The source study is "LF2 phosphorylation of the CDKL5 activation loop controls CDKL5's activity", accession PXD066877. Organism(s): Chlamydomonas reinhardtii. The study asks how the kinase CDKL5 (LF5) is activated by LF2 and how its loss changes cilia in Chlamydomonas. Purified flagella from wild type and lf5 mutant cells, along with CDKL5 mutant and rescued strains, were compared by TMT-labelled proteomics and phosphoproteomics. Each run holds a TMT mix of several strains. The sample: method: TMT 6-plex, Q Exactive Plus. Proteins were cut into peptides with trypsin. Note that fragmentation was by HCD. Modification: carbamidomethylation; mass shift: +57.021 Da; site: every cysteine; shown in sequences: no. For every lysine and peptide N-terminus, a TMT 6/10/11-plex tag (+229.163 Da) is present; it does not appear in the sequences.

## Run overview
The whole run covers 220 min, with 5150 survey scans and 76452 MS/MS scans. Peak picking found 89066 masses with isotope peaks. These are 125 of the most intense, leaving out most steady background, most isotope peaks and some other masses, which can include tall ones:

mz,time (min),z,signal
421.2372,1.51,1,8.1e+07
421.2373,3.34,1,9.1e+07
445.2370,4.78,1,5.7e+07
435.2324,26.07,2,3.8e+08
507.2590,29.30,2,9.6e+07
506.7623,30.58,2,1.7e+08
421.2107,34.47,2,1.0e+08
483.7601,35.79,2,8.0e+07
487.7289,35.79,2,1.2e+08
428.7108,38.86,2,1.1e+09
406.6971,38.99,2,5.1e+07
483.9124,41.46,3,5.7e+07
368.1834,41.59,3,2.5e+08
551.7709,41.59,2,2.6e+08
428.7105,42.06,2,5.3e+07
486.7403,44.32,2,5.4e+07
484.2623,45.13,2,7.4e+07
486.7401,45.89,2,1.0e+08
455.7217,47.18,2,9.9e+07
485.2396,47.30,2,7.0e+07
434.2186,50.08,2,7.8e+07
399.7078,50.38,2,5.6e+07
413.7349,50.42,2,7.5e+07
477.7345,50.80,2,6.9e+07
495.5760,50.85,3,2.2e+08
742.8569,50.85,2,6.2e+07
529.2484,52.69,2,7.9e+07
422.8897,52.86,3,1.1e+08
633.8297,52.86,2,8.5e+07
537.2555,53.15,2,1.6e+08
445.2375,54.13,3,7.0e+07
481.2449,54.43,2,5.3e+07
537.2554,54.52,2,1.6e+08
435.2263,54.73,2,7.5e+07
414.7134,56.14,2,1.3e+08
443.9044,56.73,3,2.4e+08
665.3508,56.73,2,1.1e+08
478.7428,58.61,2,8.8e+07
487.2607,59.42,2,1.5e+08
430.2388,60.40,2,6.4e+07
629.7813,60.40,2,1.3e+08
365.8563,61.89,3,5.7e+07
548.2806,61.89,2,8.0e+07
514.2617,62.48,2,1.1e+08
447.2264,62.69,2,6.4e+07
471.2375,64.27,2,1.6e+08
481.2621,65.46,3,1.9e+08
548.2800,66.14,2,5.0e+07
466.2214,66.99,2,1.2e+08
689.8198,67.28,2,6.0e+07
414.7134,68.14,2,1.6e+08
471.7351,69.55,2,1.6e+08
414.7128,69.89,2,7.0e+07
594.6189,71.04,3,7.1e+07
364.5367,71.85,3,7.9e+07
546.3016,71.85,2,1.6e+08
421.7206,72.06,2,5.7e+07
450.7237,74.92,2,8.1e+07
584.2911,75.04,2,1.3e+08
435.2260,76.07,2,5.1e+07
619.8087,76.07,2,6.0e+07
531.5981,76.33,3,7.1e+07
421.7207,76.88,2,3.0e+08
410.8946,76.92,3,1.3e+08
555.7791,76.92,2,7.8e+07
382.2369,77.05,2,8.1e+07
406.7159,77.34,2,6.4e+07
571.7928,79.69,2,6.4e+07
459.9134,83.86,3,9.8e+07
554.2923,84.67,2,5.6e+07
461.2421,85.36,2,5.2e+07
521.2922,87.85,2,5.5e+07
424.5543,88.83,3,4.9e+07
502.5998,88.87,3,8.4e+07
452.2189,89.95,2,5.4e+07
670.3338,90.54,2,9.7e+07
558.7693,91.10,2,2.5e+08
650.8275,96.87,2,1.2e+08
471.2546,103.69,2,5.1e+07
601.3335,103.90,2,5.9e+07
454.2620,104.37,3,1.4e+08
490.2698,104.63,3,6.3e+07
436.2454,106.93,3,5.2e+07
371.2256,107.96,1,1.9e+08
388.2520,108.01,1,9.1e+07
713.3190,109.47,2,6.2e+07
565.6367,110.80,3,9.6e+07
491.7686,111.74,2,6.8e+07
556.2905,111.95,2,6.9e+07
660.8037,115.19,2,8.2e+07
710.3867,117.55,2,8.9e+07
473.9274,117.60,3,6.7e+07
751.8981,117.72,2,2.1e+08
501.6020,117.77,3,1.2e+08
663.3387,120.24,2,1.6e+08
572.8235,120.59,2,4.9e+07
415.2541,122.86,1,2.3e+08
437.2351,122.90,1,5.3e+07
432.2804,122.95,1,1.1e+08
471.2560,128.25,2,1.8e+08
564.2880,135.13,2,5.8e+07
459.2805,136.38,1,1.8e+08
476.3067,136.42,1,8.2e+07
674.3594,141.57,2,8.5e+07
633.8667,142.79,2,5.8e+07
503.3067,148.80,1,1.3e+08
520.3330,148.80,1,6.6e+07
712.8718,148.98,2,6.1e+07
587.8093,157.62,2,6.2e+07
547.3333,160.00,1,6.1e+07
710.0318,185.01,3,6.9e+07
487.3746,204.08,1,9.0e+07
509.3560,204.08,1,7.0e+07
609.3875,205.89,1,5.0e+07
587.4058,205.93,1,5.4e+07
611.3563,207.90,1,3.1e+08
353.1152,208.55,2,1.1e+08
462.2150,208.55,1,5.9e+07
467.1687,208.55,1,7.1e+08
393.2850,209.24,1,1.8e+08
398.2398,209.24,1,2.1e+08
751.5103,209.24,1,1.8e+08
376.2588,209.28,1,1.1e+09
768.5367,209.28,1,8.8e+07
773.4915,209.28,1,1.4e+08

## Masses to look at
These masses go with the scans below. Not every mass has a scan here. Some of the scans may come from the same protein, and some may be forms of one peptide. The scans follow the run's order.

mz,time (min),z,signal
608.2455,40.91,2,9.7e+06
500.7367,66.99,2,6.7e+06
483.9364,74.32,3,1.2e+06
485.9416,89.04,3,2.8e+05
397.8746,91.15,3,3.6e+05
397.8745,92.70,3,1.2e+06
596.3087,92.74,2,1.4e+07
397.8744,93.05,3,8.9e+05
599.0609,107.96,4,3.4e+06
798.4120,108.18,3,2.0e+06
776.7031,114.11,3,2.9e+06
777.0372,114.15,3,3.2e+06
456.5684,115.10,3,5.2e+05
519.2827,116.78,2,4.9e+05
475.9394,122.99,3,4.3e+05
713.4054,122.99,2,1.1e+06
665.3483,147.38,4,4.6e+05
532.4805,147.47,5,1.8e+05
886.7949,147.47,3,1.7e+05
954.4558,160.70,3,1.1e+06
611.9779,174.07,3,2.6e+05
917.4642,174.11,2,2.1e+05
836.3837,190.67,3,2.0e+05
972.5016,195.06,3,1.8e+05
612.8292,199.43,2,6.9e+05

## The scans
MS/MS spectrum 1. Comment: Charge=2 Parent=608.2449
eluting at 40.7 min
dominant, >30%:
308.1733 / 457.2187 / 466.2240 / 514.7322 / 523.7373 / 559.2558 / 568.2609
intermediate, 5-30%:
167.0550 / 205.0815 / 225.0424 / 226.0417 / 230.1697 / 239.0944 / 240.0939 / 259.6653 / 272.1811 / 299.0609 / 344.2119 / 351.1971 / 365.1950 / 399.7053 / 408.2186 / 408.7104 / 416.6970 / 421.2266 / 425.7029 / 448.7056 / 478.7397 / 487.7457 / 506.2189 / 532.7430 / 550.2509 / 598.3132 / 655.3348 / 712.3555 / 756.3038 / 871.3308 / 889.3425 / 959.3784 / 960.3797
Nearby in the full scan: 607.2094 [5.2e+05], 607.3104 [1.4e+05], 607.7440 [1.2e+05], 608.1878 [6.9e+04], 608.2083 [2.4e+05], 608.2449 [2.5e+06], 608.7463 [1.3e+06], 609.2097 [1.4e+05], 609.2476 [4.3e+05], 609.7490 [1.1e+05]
Proposed sequence: NRDGGS(+79.97)DDA, probability 99%
Source protein: K Homology domain-containing protein (CHLRE_16g672750v5, A8J3F8)
Matched peaks: y2 (205.0815); tag ion (230.1697); b1 (344.2119); b5^2+ (365.1950); b6-H3PO4^2+ (399.7053); b7-H3PO4^2+ (457.2187); b8-H3PO4^2+ (514.7322); prec-H3PO4^2+ (559.2558); b3-NH3 (598.3132); b4-NH3 (655.3348); b5-NH3 (712.3555)

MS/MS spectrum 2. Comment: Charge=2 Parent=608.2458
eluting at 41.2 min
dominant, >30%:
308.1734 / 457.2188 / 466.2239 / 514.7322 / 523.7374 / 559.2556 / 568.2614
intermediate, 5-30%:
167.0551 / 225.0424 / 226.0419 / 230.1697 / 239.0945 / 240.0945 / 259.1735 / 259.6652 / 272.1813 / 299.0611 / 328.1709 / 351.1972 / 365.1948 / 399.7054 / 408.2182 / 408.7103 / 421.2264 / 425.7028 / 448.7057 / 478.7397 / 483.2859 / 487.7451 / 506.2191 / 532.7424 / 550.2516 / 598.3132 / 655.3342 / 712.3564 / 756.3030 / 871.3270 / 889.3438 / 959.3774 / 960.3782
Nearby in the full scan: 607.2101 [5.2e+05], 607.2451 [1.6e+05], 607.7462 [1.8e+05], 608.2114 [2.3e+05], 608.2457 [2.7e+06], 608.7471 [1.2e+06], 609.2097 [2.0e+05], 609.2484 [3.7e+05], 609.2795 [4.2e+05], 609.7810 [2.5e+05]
Proposed sequence: NRDGGS(+79.97)DDA, probability 99%
Source protein: K Homology domain-containing protein (CHLRE_16g672750v5, A8J3F8)
Matched peaks: tag ion (230.1697); b4-NH3^2+ (328.1709); b5^2+ (365.1948); b6-H3PO4^2+ (399.7054); b7-H3PO4^2+ (457.2188); b2-NH3 (483.2859); b8-H3PO4^2+ (514.7322); prec-H3PO4^2+ (559.2556); b3-NH3 (598.3132); b4-NH3 (655.3342); b5-NH3 (712.3564)

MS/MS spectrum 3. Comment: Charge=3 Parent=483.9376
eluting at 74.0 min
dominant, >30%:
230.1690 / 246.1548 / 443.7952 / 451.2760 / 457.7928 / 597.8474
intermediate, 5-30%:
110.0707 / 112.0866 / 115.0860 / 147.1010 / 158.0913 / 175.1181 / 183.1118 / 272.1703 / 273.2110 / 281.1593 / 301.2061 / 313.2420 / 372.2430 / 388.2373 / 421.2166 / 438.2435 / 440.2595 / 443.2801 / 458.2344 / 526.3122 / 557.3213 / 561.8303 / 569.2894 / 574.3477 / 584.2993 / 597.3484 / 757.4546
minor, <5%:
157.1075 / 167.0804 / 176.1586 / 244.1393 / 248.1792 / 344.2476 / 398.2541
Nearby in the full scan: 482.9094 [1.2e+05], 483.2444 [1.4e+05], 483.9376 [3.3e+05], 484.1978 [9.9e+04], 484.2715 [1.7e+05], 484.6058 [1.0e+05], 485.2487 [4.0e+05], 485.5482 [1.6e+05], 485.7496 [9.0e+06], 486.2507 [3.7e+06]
Proposed sequence: AAANKPPS(+79.97)R, probability 99%
Source protein: adenylate kinase (CHLRE_12g519950v5, A0A2K3D425)
Matched peaks: immonium R-NH3 (112.0866); y1-H2O (157.1075); y1-NH3 (158.0913); y1 (175.1181); tag ion (230.1690); y2-H3PO4 (244.1393); a1 (273.2110); b1 (301.2061); a2 (344.2476); b2 (372.2430); y5-H3PO4^2+ (398.2541); y4-H3PO4 (438.2435); b3 (443.2801); prec-H3PO4^3+ (451.2760); b5^2+ (457.7928); y8-H3PO4^2+ (526.3122); b4 (557.3213)

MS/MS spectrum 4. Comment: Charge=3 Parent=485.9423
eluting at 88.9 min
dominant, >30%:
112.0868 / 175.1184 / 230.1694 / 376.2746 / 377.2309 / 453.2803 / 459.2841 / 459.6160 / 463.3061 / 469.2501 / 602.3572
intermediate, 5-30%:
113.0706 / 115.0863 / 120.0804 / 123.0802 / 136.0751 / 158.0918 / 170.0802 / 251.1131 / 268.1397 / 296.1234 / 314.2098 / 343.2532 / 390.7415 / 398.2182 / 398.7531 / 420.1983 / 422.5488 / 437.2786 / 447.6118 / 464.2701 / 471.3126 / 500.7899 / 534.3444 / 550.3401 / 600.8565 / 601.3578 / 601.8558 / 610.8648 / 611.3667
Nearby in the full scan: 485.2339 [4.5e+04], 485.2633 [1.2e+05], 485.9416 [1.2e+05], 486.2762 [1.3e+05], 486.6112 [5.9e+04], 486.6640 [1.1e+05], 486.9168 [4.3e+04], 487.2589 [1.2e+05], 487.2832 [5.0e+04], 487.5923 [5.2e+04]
Proposed sequence: LQRGS(+79.97)AASK, probability 90%
Source protein: Uncharacterized protein (CHLRE_03g201600v5, A0A2K3DZC0)
Matched peaks: immonium R-NH3 (112.0868); tag ion (230.1694); b3^2+ (314.2098); b1 (343.2532); y1 (376.2746); b5-H3PO4^2+ (377.2309); prec-H3PO4^3+ (453.2803); y2 (463.3061); b2 (471.3126); y3 (534.3444)

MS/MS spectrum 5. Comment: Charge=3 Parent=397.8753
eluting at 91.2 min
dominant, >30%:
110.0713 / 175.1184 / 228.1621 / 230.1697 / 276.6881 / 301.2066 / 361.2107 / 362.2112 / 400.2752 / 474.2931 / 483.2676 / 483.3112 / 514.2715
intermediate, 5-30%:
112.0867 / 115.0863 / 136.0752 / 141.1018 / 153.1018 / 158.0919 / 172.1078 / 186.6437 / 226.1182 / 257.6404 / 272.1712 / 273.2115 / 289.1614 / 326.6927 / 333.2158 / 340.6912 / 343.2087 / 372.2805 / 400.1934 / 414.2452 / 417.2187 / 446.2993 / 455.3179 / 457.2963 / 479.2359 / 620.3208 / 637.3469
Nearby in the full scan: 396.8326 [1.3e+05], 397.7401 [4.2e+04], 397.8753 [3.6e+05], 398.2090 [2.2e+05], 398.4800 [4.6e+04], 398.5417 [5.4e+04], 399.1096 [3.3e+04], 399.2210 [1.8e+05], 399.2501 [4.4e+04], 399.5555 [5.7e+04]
Proposed sequence: AVT(+79.97)PPQGGR, probability 99%
Source protein: adenylate kinase (CHLRE_12g519950v5, A0A2K3D425)
Matched peaks: immonium R-NH3 (112.0867); y1-NH3 (158.0919); y1 (175.1184); tag ion (230.1697); y5^2+ (257.6404); a1 (273.2115); y3 (289.1614); b1 (301.2066); a2 (372.2805); y4-NH3 (400.1934); b2 (400.2752); y4 (417.2187); b3-H3PO4 (483.3112); y5 (514.2715)

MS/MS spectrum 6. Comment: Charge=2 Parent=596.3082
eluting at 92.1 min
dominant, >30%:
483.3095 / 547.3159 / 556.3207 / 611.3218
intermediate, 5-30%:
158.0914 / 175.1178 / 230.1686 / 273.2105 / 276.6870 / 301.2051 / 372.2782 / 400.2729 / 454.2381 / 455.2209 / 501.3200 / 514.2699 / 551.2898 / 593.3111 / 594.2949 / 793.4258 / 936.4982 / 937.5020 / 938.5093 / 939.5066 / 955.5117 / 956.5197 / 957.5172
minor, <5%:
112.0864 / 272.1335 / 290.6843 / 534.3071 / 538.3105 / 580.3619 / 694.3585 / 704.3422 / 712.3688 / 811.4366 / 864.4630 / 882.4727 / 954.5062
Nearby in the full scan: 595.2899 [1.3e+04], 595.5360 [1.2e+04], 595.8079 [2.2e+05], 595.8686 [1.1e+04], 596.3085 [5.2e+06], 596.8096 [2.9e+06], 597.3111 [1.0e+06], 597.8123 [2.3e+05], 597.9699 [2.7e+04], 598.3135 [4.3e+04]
Same neutral mass as scan 5, at another charge. The peaks in common include scan 5's b1, b2, y1 and y5.
Proposed sequence: AVT(+79.97)PPQGGR, probability 99%
Source protein: adenylate kinase (CHLRE_12g519950v5, A0A2K3D425)
Matched peaks: immonium R-NH3 (112.0864); y1-NH3 (158.0914); y1 (175.1178); tag ion (230.1686); y3-NH3 (272.1335); a1 (273.2105); b1 (301.2051); a2 (372.2782); b2 (400.2729); b3-H3PO4 (483.3095); y5 (514.2699); prec-H3PO4^2+ (547.3159); b4-H3PO4 (580.3619); y6-NH3 (594.2949); y6 (611.3218); y7-H3PO4 (694.3585); y8-H3PO4 (793.4258)

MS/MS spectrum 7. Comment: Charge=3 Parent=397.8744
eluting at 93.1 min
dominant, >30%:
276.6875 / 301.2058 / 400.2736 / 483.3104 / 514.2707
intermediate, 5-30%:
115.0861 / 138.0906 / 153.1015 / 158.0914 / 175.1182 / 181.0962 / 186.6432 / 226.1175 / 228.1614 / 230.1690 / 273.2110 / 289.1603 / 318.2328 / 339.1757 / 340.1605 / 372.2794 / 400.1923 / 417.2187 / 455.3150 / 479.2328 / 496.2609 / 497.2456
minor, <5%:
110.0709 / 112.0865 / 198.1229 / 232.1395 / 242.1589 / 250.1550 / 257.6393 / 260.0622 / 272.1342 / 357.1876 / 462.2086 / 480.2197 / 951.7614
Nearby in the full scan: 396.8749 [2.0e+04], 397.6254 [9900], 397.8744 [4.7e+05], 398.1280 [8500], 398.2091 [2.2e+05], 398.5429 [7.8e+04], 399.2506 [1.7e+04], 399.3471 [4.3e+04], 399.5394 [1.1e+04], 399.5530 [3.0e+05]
The same neutral mass as scan 6, in a different charge state. Recurring here: that scan's b1, b2, y1 and y5.
Proposed sequence: AVT(+79.97)PPQGGR, probability 99%
Source protein: adenylate kinase (CHLRE_12g519950v5, A0A2K3D425)
Matched peaks: immonium R-NH3 (112.0865); y1-NH3 (158.0914); y1 (175.1182); PQ-CO internal (198.1229); PQ internal (226.1175); tag ion (230.1690); y2 (232.1395); y5^2+ (257.6393); y3-NH3 (272.1342); a1 (273.2110); y3 (289.1603); b1 (301.2058); PQGG internal (340.1605); a2 (372.2794); y4-NH3 (400.1923); b2 (400.2736); y4 (417.2187); b3-H3PO4 (483.3104); y5-NH3 (497.2456); y5 (514.2707)

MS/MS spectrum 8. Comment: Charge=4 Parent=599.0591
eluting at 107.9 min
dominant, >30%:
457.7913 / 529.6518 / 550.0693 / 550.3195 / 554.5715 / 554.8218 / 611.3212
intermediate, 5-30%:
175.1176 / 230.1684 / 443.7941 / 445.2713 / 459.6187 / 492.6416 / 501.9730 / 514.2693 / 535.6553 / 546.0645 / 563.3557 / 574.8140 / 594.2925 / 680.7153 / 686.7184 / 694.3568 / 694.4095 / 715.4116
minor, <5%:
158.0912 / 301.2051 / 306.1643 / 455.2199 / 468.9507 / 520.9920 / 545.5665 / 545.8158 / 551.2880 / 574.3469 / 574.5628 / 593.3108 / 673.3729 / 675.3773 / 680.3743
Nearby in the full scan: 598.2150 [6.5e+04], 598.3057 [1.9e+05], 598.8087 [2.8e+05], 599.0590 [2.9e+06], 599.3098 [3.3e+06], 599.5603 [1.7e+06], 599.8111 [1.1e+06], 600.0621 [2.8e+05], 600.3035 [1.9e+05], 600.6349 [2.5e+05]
Compared with scan 3, this peptide measures about 943.42 Da heavier. The peaks in common include that scan's b1, b5^2+ and y1.
Proposed sequence: AAANKPPS(+79.97)RAVT(+79.97)PPQGGR, probability 90%
Source protein: adenylate kinase (CHLRE_12g519950v5, A0A2K3D425)
Matched peaks: y1-NH3 (158.0912); y1 (175.1176); tag ion (230.1684); b1 (301.2051); y6^2+ (306.1643); b5^2+ (457.7913); y5 (514.2693); prec-H3PO4^4+ (574.5628); prec-H3PO4^4+ isotope (574.8140); y6-NH3 (594.2925); y6 (611.3212); y7-H3PO4 (694.3568)

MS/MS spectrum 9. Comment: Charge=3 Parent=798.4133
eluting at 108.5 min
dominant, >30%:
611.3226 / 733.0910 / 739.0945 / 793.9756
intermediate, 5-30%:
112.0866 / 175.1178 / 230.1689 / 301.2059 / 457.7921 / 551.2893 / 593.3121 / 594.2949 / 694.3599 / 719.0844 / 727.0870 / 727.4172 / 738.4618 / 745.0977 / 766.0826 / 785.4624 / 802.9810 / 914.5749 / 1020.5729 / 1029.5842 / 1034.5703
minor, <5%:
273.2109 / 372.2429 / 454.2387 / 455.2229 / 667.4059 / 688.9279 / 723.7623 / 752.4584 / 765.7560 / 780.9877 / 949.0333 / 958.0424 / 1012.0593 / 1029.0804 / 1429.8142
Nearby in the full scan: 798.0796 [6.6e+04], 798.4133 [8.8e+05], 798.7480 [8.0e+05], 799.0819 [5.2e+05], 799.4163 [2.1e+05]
Same neutral mass as scan 8, at another charge. Shared peaks include scan 8's b1, b5^2+, y1 and y6.
Proposed sequence: AAANKPPS(+79.97)RAVT(+79.97)PPQGGR, probability 90%
Source protein: adenylate kinase (CHLRE_12g519950v5, A0A2K3D425)
Matched peaks: immonium R-NH3 (112.0866); y1 (175.1178); tag ion (230.1689); a1 (273.2109); b1 (301.2059); b2 (372.2429); b5^2+ (457.7921); y6-NH3 (594.2949); y6 (611.3226); b9-H3PO4^2+ (667.4059); y7-H3PO4 (694.3599); b11-H3PO4^2+ (752.4584); prec-H3PO4^3+ (765.7560); b5 (914.5749); y10-H3PO4 (1020.5729)

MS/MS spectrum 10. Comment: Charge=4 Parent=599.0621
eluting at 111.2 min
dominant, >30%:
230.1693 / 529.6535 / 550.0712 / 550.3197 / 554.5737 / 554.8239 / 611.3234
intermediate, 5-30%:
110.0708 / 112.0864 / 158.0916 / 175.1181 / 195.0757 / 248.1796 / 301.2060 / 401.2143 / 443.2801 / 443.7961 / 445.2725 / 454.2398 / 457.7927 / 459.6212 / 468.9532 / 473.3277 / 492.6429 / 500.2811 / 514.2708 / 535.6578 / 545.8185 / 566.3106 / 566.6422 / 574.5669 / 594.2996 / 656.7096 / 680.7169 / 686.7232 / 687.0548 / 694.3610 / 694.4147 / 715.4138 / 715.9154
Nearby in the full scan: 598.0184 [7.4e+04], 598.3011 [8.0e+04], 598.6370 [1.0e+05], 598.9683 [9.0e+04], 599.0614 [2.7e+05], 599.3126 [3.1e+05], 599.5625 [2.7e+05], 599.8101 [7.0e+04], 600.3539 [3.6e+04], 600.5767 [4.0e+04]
The same neutral mass as scan 9, at another charge, but 3 min later. The peaks in common include that scan's b1, b5^2+, y1 and y6.
Proposed sequence: AAANKPPS(+79.97)RAVT(+79.97)PPQGGR, probability 90%
Source protein: adenylate kinase (CHLRE_12g519950v5, A0A2K3D425)
Matched peaks: immonium R-NH3 (112.0864); y1-NH3 (158.0916); y1 (175.1181); tag ion (230.1693); b1 (301.2060); b3 (443.2801); b5^2+ (457.7927); y5 (514.2708); prec-H3PO4^4+ (574.5669); y6-NH3 (594.2996); y6 (611.3234); y7-H3PO4 (694.3610)

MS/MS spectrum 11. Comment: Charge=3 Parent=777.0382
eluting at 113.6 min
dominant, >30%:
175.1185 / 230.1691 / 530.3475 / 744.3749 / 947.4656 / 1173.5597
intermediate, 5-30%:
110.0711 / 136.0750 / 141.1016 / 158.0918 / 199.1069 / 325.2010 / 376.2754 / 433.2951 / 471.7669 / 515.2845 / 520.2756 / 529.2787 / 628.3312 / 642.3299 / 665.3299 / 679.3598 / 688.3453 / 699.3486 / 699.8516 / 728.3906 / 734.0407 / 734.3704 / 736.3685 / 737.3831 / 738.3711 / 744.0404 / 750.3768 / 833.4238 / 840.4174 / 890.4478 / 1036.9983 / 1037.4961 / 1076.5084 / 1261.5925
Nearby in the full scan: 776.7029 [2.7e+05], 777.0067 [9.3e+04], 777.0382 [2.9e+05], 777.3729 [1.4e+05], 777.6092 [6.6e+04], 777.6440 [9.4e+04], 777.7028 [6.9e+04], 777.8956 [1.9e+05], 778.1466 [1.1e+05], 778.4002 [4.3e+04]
Proposed sequence: GSSRGSAGVS(+79.97)PEGGPAGGYAAAR at M+1, probability 75%; GSSRGS(+79.97)AGVSPEGGPAGGYAAAR at M+1, probability 5%; anything else, probability 20%
Localization is not certain.
Source protein: Flagellar associated protein (CHLRE_14g625550v5, A0A2K3CYA1), if the peptide is right
Matched peaks (best match): immonium Y (136.0750); y1-NH3 (158.0918); y1 (175.1185); tag ion (230.1691); b10-H3PO4^2+ (529.2787); b12-H3PO4^2+ (642.3299); y7 (665.3299); b14-H3PO4^2+ (699.3486); b14-H3PO4^2+ isotope (699.8516); y8 (736.3685); prec-H3PO4^3+ (744.0404); b6-NH3 (744.3749); y9 (833.4238); b18-H3PO4^2+ (840.4174); y10 (890.4478); y11 (947.4656); y12 (1076.5084); y13 (1173.5597)

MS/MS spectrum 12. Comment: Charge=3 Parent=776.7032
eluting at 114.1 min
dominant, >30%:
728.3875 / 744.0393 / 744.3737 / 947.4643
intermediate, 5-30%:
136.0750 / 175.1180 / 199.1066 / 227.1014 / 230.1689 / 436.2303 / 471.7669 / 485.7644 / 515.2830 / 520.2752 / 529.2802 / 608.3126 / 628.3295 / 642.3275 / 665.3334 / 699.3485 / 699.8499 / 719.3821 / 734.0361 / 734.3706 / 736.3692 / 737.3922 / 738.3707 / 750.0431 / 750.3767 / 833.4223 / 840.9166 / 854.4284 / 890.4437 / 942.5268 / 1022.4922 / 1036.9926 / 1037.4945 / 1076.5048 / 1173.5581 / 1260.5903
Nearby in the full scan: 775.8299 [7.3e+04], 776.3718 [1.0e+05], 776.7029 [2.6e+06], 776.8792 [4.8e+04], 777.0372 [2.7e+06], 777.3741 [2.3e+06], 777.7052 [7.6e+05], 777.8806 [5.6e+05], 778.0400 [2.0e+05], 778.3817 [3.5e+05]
Proposed sequence: GSSRGS(+79.97)AGVSPEGGPAGGYAAAR, probability 45%; GSS(+79.97)RGSAGVSPEGGPAGGYAAAR, probability 30%; GS(+79.97)SRGSAGVSPEGGPAGGYAAAR, probability 25%
Localization is not certain.
Source protein: Flagellar associated protein (CHLRE_14g625550v5, A0A2K3CYA1)
Matched peaks (best match): immonium Y (136.0750); y1 (175.1180); PE-CO internal (199.1066); PE internal (227.1014); tag ion (230.1689); b8-H3PO4^2+ (436.2303); b9-H3PO4^2+ (485.7644); b10-H3PO4^2+ (529.2802); y6 (608.3126); b12-H3PO4^2+ (642.3275); y7 (665.3334); b14-H3PO4^2+ (699.3485); b14-H3PO4^2+ isotope (699.8499); y8 (736.3692); prec-H3PO4^3+ (744.0393); y9 (833.4223); y10 (890.4437); y11 (947.4643); y12 (1076.5048); y13 (1173.5581); y14 (1260.5903)

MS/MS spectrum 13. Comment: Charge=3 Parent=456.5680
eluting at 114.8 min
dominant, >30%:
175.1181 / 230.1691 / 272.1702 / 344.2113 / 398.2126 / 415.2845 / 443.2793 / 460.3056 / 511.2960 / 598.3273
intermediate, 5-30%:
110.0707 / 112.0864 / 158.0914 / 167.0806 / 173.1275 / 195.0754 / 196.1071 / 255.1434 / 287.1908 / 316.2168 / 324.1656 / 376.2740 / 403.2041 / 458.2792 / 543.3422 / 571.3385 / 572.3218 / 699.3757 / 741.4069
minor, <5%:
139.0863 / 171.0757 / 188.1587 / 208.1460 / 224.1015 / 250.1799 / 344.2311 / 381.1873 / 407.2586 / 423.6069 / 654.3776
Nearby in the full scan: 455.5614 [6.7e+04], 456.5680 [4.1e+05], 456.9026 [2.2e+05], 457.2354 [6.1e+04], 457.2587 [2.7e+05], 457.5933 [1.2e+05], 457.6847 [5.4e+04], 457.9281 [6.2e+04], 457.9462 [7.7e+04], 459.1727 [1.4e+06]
Proposed sequence: GGVQTSLGS(+79.97)PR, probability 99%
Source protein: Uncharacterized protein (CHLRE_03g201600v5, A0A2K3DZC0)
Matched peaks: immonium R-NH3 (112.0864); y1-NH3 (158.0914); y1 (175.1181); tag ion (230.1691); y2-NH3 (255.1434); y2 (272.1702); b1 (287.1908); a2 (316.2168); b2 (344.2113); y4-H3PO4 (398.2126); a3 (415.2845); b3 (443.2793); y5-H3PO4 (511.2960); a4 (543.3422); b4 (571.3385); y6-H3PO4 (598.3273); b5-H2O (654.3776); y7-H3PO4 (699.3757); b6-H2O (741.4069)

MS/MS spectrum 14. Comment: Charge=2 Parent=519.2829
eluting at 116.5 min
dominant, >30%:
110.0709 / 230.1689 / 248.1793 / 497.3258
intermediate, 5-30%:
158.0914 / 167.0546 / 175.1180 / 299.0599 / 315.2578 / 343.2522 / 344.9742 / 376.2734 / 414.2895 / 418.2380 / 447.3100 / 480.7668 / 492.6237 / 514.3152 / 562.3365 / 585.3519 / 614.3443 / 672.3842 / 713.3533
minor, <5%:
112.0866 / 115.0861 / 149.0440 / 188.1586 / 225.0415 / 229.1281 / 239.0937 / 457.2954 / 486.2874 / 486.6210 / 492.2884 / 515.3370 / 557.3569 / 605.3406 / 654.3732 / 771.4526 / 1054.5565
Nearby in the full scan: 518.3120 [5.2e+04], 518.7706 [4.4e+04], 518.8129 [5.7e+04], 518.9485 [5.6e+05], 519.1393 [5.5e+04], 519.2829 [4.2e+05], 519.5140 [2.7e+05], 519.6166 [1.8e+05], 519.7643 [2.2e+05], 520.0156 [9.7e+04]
Proposed sequence: no confident match

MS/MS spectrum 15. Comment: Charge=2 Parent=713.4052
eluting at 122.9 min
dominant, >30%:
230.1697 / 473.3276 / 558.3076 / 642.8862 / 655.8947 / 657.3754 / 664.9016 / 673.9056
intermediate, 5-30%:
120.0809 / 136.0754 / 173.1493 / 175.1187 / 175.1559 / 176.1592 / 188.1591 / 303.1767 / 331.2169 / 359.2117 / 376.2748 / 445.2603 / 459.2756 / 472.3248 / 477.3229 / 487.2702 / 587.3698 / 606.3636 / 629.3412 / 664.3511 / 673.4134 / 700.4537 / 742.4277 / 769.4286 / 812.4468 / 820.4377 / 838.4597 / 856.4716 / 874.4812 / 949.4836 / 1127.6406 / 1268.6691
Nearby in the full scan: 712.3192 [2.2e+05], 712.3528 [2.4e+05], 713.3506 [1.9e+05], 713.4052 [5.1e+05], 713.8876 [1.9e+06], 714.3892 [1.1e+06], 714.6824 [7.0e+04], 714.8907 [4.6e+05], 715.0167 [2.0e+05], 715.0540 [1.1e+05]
Proposed sequence: EGAAVYETK, probability 99%
Source protein: Radial spoke head protein 9 homolog (RSP9, Q27YU5)
Matched peaks: immonium Y (136.0754); tag ion (230.1697); a1 (331.2169); b1 (359.2117); y1 (376.2748); a3 (459.2756); y2 (477.3229); b3 (487.2702); b4 (558.3076); y3 (606.3636); b5 (657.3754); y4 (769.4286); b6 (820.4377); b7 (949.4836)

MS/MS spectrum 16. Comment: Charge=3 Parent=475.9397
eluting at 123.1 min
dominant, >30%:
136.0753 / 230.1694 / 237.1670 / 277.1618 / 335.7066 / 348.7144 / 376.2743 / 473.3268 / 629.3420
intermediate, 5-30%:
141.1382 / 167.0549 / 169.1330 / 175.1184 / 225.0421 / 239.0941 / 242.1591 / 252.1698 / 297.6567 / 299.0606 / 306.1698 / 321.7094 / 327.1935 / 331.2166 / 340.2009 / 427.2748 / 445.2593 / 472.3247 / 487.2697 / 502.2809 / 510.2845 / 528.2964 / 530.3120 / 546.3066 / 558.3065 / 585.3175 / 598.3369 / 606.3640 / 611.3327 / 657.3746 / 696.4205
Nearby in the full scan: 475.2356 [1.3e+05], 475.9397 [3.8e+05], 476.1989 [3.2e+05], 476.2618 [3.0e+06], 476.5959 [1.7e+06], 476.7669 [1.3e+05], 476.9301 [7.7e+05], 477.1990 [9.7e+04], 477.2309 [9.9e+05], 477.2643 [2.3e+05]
Same neutral mass as scan 15, in a different charge state and at about the same time. Shared peaks include that scan's b3, b4, b5, y1 and y3.
Proposed sequence: EGAAVYETK, probability 95%
Source protein: Radial spoke head protein 9 homolog (RSP9, Q27YU5)
Matched peaks: immonium Y (136.0753); tag ion (230.1694); a1 (331.2166); y1 (376.2743); b3 (487.2697); a4 (530.3120); b4 (558.3065); y3 (606.3640); b5 (657.3746)

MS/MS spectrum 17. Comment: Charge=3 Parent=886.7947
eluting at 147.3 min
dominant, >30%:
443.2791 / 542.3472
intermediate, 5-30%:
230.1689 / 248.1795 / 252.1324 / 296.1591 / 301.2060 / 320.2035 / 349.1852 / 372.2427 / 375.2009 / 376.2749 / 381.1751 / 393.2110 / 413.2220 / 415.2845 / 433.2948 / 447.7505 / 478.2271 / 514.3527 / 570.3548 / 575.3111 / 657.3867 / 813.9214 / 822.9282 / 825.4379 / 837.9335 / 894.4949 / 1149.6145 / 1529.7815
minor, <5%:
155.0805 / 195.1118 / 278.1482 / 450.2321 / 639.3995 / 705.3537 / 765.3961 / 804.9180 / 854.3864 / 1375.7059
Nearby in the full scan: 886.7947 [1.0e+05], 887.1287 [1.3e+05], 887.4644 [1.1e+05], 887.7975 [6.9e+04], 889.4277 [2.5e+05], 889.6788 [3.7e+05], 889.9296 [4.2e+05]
Proposed sequence: AAAVPPPTPPGPEPSAPS(+79.97)ASHGK, probability 95%; AAAVPPPTPPGPEPSAPSAS(+79.97)HGK, probability 5%
Localization is not certain.
Source protein: adenylate kinase (CHLRE_12g519950v5, A0A2K3D425)
Matched peaks (best match): PG internal (155.0805); PP internal (195.1118); tag ion (230.1689); PPG internal (252.1324); PPT-H2O internal (278.1482); PPT internal (296.1591); b1 (301.2060); PPGP internal (349.1852); b2 (372.2427); y1 (376.2749); PGPE internal (381.1751); PPPT internal (393.2110); a3 (415.2845); y2 (433.2948); b3 (443.2791); y7-H3PO4^2+ (447.7505); PTPPG internal (450.2321); PPGPE internal (478.2271); a4 (514.3527); b4 (542.3472); y3 (570.3548); y10-H3PO4^2+ (575.3111); b5 (639.3995); y4 (657.3867); y14-H3PO4^2+ (765.3961); y15-H3PO4^2+ (813.9214); y7-H3PO4 (894.4949); y10-H3PO4 (1149.6145); y12-H3PO4 (1375.7059); y14-H3PO4 (1529.7815)

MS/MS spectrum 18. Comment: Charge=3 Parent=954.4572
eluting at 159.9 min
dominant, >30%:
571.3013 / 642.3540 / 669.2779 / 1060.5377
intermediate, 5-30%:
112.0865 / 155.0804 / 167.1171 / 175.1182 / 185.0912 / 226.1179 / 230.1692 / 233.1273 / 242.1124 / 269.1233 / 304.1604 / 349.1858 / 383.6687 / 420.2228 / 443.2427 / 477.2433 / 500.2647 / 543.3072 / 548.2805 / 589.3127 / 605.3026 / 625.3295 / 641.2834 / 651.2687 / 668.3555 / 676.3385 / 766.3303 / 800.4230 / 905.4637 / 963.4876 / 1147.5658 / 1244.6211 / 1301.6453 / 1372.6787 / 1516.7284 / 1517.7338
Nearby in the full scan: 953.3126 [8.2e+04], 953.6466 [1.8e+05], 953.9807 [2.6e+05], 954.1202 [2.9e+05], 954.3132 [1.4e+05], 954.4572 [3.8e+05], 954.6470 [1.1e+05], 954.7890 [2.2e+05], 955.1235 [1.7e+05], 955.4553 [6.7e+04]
Proposed sequence: SGS(+79.97)GAPPPGAGAGAGSAGPSPYGTPQIER at M+1, probability 70%; S(+79.97)GSGAPPPGAGAGAGSAGPSPYGTPQIER at M+1, probability 30%
Localization is not certain.
Source protein: Flagellar associated protein (CHLRE_14g625550v5, A0A2K3CYA1)
Matched peaks (best match): immonium R-NH3 (112.0865); PG internal (155.0804); y1 (175.1182); PS internal (185.0912); PQ internal (226.1179); tag ion (230.1692); GPS internal (242.1124); y2 (304.1604); PPPG internal (349.1858); PPPGA internal (420.2228); b3-H3PO4 (443.2427); PPPGAG internal (477.2433); b4-H3PO4 (500.2647); b5-H3PO4 (571.3013); y5-NH3 (625.3295); a5 (641.2834); y5 (642.3540); b5-H2O (651.2687); b6-H3PO4 (668.3555); b5 (669.2779); b6 (766.3303); y7 (800.4230); y8 (963.4876); y9 (1060.5377); y10 (1147.5658); y11 (1244.6211); y12 (1301.6453); y13 (1372.6787); y15 (1516.7284); y15 isotope (1517.7338)

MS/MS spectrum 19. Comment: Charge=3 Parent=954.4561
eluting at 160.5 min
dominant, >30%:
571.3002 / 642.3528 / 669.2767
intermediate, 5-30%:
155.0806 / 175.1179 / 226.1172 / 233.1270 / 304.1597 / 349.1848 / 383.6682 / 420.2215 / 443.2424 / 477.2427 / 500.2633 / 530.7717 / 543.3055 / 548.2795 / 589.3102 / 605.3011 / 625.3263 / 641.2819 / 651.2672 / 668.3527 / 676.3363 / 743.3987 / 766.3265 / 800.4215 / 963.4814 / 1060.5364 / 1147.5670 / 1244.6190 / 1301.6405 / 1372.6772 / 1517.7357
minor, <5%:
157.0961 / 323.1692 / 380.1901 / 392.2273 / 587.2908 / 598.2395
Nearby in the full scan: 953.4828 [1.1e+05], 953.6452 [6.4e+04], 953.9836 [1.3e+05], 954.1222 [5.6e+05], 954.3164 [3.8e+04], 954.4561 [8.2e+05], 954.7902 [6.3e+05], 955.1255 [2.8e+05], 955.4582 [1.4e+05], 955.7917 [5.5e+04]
Proposed sequence: SGS(+79.97)GAPPPGAGAGAGSAGPSPYGTPQIER at M+1, probability 75%; S(+79.97)GSGAPPPGAGAGAGSAGPSPYGTPQIER at M+1, probability 20%
Localization is not certain.
Source protein: Flagellar associated protein (CHLRE_14g625550v5, A0A2K3CYA1)
Matched peaks (best match): PG internal (155.0806); y1 (175.1179); PQ internal (226.1172); y2 (304.1597); GAPP internal (323.1692); PPPG internal (349.1848); PPGAG internal (380.1901); PPPGA internal (420.2215); b3-H3PO4 (443.2424); PPPGAG internal (477.2427); b4-H3PO4 (500.2633); y9^2+ (530.7717); b5-H3PO4 (571.3002); b4 (598.2395); y5-NH3 (625.3263); a5 (641.2819); y5 (642.3528); b5-H2O (651.2672); b6-H3PO4 (668.3527); b5 (669.2767); y6 (743.3987); b6 (766.3265); y7 (800.4215); y8 (963.4814); y9 (1060.5364); y10 (1147.5670); y11 (1244.6190); y12 (1301.6405); y13 (1372.6772)

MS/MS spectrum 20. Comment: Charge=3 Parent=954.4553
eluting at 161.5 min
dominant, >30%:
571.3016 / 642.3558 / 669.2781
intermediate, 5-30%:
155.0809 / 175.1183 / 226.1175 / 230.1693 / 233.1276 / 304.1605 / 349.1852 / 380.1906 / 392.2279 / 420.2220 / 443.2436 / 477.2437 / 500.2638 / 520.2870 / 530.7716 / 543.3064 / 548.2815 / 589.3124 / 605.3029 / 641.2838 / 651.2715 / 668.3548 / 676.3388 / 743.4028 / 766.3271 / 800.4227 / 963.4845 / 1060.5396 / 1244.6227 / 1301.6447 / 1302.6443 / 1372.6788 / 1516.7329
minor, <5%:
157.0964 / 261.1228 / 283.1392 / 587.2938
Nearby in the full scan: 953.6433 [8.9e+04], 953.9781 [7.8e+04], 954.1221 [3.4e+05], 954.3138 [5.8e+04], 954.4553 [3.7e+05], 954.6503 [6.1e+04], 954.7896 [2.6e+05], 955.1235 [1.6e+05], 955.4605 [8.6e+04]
Proposed sequence: SGS(+79.97)GAPPPGAGAGAGSAGPSPYGTPQIER at M+1, probability 75%; S(+79.97)GSGAPPPGAGAGAGSAGPSPYGTPQIER at M+1, probability 25%
Localization is not certain.
Source protein: Flagellar associated protein (CHLRE_14g625550v5, A0A2K3CYA1)
Matched peaks (best match): PG internal (155.0809); y1 (175.1183); PQ internal (226.1175); tag ion (230.1693); PY-CO internal (233.1276); PY internal (261.1228); PGAG internal (283.1392); y2 (304.1605); PPPG internal (349.1852); PPGAG internal (380.1906); PPPGA internal (420.2220); b3-H3PO4 (443.2436); PPPGAG internal (477.2437); b4-H3PO4 (500.2638); y9^2+ (530.7716); b5-H3PO4 (571.3016); a5 (641.2838); y5 (642.3558); b5-H2O (651.2715); b6-H3PO4 (668.3548); b5 (669.2781); y6 (743.4028); b6 (766.3271); y7 (800.4227); y8 (963.4845); y9 (1060.5396); y11 (1244.6227); y12 (1301.6447); y12 isotope (1302.6443); y13 (1372.6788); y15 (1516.7329)

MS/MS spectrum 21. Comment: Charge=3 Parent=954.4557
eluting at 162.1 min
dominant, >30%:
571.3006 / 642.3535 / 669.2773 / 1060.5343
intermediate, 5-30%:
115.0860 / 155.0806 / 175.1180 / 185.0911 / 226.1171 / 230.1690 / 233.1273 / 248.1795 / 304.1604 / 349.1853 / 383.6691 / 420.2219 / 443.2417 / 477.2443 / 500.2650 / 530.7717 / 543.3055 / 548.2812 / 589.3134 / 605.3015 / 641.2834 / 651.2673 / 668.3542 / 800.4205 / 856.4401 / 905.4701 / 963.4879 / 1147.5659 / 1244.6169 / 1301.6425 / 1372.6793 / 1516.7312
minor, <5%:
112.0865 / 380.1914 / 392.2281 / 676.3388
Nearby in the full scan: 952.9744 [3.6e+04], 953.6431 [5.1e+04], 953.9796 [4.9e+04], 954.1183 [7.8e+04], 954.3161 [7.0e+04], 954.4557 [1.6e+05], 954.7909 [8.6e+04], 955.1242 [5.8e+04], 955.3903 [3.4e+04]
Proposed sequence: SGS(+79.97)GAPPPGAGAGAGSAGPSPYGTPQIER at M+1, probability 75%; S(+79.97)GSGAPPPGAGAGAGSAGPSPYGTPQIER at M+1, probability 25%
Localization is not certain.
Source protein: Flagellar associated protein (CHLRE_14g625550v5, A0A2K3CYA1)
Matched peaks (best match): immonium R-NH3 (112.0865); PG internal (155.0806); y1 (175.1180); PS internal (185.0911); PQ internal (226.1171); tag ion (230.1690); y2 (304.1604); PPPG internal (349.1853); PPGAG internal (380.1914); PPPGA internal (420.2219); b3-H3PO4 (443.2417); PPPGAG internal (477.2443); b4-H3PO4 (500.2650); y9^2+ (530.7717); b5-H3PO4 (571.3006); a5 (641.2834); y5 (642.3535); b5-H2O (651.2673); b6-H3PO4 (668.3542); b5 (669.2773); y7 (800.4205); y8 (963.4879); y9 (1060.5343); y10 (1147.5659); y11 (1244.6169); y12 (1301.6425); y13 (1372.6793); y15 (1516.7312)

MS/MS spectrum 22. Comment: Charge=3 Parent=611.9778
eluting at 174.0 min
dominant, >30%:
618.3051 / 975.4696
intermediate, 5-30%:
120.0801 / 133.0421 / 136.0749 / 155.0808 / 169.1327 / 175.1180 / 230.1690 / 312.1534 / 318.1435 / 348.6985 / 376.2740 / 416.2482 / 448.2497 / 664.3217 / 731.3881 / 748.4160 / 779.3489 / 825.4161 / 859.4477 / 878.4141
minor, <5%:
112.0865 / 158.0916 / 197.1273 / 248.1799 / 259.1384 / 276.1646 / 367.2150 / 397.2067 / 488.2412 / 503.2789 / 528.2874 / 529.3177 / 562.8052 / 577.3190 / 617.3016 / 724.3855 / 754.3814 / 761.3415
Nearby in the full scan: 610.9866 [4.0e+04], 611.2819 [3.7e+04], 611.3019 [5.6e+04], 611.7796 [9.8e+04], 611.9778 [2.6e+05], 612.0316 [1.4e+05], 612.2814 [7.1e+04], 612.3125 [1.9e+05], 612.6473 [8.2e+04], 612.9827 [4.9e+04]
Proposed sequence: WSDLQPVDSETATR, probability 99%
Source protein: Radial spoke head protein 9 homolog (RSP9, Q27YU5)
Matched peaks: immonium R-NH3 (112.0865); y1-NH3 (158.0916); PV-CO internal (169.1327); y1 (175.1180); PV internal (197.1273); tag ion (230.1690); y2-NH3 (259.1384); y2 (276.1646); PVD internal (312.1534); b1 (416.2482); y4 (448.2497); y9^2+ (488.2412); b2 (503.2789); b3 (618.3051); y6 (664.3217); b4 (731.3881); y7-H2O (761.3415); y7 (779.3489); b5 (859.4477); y8 (878.4141); y9 (975.4696)

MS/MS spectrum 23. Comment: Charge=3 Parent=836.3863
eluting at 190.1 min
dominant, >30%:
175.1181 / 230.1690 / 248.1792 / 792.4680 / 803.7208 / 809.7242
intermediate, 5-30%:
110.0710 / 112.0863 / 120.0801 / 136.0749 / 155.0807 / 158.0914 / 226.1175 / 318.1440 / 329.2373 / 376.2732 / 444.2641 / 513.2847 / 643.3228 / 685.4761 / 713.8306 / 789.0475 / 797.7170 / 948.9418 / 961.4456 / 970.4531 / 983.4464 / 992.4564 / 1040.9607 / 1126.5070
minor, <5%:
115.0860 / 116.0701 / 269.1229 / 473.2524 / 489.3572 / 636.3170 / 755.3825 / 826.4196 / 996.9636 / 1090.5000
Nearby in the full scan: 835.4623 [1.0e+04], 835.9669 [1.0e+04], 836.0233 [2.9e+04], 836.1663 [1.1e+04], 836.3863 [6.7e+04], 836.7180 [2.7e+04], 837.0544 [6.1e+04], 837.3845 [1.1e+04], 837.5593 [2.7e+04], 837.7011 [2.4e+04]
Proposed sequence: unidentified

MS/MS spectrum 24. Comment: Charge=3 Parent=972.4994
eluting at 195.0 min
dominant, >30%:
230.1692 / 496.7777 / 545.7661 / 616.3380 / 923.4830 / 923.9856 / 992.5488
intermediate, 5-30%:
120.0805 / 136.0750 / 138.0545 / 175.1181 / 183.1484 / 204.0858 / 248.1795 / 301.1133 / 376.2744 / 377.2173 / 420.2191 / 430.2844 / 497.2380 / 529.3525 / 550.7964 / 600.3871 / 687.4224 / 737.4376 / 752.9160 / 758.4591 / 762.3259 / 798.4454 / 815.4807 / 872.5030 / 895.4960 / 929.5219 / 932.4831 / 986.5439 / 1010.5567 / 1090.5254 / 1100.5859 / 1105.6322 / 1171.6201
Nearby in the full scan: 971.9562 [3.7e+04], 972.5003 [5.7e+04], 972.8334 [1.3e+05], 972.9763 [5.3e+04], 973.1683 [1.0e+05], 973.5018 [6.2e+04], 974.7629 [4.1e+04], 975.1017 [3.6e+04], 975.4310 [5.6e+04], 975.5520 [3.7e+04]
Proposed sequence: SIVASAGGGGGGAGAGNEILPPLS(+79.97)PVSASR, probability 99%
Source protein: Uncharacterized protein (CHLRE_03g201600v5, A0A2K3DZC0)
Matched peaks: y1 (175.1181); tag ion (230.1692); GNE internal (301.1133); y4 (420.2191); b2 (430.2844); y10-H3PO4^2+ (496.7777); y9^2+ (497.2380); b3 (529.3525); y10^2+ (545.7661); b4 (600.3871); y6 (616.3380); b5 (687.4224); b6 (758.4591); y8-H3PO4 (798.4454); b7 (815.4807); b8 (872.5030); y9-H3PO4 (895.4960); b9 (929.5219); b10 (986.5439); y10-H3PO4 (992.5488); y10 (1090.5254); b12 (1100.5859); y11-H3PO4 (1105.6322); b13 (1171.6201)

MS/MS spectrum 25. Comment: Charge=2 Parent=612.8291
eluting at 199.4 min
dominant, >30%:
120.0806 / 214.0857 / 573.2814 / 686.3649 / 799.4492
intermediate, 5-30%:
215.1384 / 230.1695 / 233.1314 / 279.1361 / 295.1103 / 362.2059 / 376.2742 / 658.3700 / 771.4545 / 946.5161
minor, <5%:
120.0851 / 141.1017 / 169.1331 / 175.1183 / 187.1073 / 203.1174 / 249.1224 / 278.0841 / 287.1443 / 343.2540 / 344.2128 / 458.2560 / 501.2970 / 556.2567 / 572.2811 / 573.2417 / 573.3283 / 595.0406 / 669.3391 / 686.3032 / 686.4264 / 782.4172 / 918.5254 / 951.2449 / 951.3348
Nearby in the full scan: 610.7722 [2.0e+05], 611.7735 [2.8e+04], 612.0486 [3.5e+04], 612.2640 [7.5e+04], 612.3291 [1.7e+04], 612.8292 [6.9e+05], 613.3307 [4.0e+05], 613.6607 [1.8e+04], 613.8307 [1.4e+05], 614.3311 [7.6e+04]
Proposed sequence: NNDLIFM(+15.99)L, probability 99%
Source protein: Radial spoke head protein 9 homolog (RSP9, Q27YU5)
Matched peaks: immonium F (120.0806); y2-CH4SO (215.1384); tag ion (230.1695); y2 (279.1361); FM(+15.99) internal (295.1103); b1 (344.2128); y3-CH4SO (362.2059); b2 (458.2560); b3-NH3 (556.2567); b3 (573.2814); a4 (658.3700); b4-NH3 (669.3391); b4 (686.3649); a5 (771.4545); b5-NH3 (782.4172); b5 (799.4492); a6 (918.5254); b6 (946.5161)

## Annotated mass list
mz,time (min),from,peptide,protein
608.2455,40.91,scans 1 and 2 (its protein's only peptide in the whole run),NRDGGS(+79.97)DDA,K Homology domain-containing protein (A8J3F8) (rests on one peptide)
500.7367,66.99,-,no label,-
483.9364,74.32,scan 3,AAANKPPS(+79.97)R,adenylate kinase (A0A2K3D425)
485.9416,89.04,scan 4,LQRGS(+79.97)AASK,Uncharacterized protein (A0A2K3DZC0)
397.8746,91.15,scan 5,AVT(+79.97)PPQGGR,adenylate kinase (A0A2K3D425)
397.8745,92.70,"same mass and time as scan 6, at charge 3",AVT(+79.97)PPQGGR,adenylate kinase (A0A2K3D425)
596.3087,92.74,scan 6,AVT(+79.97)PPQGGR,adenylate kinase (A0A2K3D425)
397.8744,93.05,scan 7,AVT(+79.97)PPQGGR,adenylate kinase (A0A2K3D425)
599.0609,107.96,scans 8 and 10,AAANKPPS(+79.97)RAVT(+79.97)PPQGGR,adenylate kinase (A0A2K3D425)
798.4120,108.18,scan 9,AAANKPPS(+79.97)RAVT(+79.97)PPQGGR,adenylate kinase (A0A2K3D425)
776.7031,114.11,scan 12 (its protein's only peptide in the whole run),GSSRGS(+79.97)AGVSPEGGPAGGYAAAR (site uncertain),Flagellar associated protein (A0A2K3CYA1) (rests on one peptide)
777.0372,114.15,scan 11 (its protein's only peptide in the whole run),GSSRGSAGVS(+79.97)PEGGPAGGYAAAR at M+1 (uncertain),"Flagellar associated protein (A0A2K3CYA1), if the peptide is right (rests on one peptide)"
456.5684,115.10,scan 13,GGVQTSLGS(+79.97)PR,Uncharacterized protein (A0A2K3DZC0)
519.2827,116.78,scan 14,no label,-
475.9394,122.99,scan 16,EGAAVYETK,RSP9
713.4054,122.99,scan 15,EGAAVYETK,RSP9
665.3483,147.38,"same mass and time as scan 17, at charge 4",AAAVPPPTPPGPEPSAPS(+79.97)ASHGK (site uncertain),adenylate kinase (A0A2K3D425)
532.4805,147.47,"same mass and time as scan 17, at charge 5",AAAVPPPTPPGPEPSAPS(+79.97)ASHGK (site uncertain),adenylate kinase (A0A2K3D425)
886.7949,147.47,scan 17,AAAVPPPTPPGPEPSAPS(+79.97)ASHGK (site uncertain),adenylate kinase (A0A2K3D425)
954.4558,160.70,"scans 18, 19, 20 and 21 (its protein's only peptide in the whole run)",SGS(+79.97)GAPPPGAGAGAGSAGPSPYGTPQIER at M+1 (site uncertain),Flagellar associated protein (A0A2K3CYA1) (rests on one peptide)
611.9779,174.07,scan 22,WSDLQPVDSETATR,RSP9
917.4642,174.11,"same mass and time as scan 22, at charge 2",WSDLQPVDSETATR,RSP9
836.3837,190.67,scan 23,no label,-
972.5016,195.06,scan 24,SIVASAGGGGGGAGAGNEILPPLS(+79.97)PVSASR,Uncharacterized protein (A0A2K3DZC0)
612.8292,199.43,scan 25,NNDLIFM(+15.99)L,RSP9

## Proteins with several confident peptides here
- Scans 3, 5, 6, 7, 8, 9, 10 and 17: 4 peptides of adenylate kinase (CHLRE_12g519950v5, A0A2K3D425). These scans cover residues 1853-1870 and 2505-2527 of its 2540 residues.
- Scans 4, 13 and 24: 3 peptides of Uncharacterized protein (CHLRE_03g201600v5, A0A2K3DZC0). These scans cover residues 80-88, 165-175 and 409-438 of its 528 residues.
- Scans 12, 18, 19, 20 and 21: 2 peptides of Flagellar associated protein (CHLRE_14g625550v5, A0A2K3CYA1). These scans cover residues 147-198 of its 246 residues. Scan 11 may belong here too.
- Scans 15, 16, 22 and 25: 3 peptides of Radial spoke head protein 9 homolog (RSP9, Q27YU5). These scans cover residues 73-81, 91-104 and 262-269 of its 269 residues.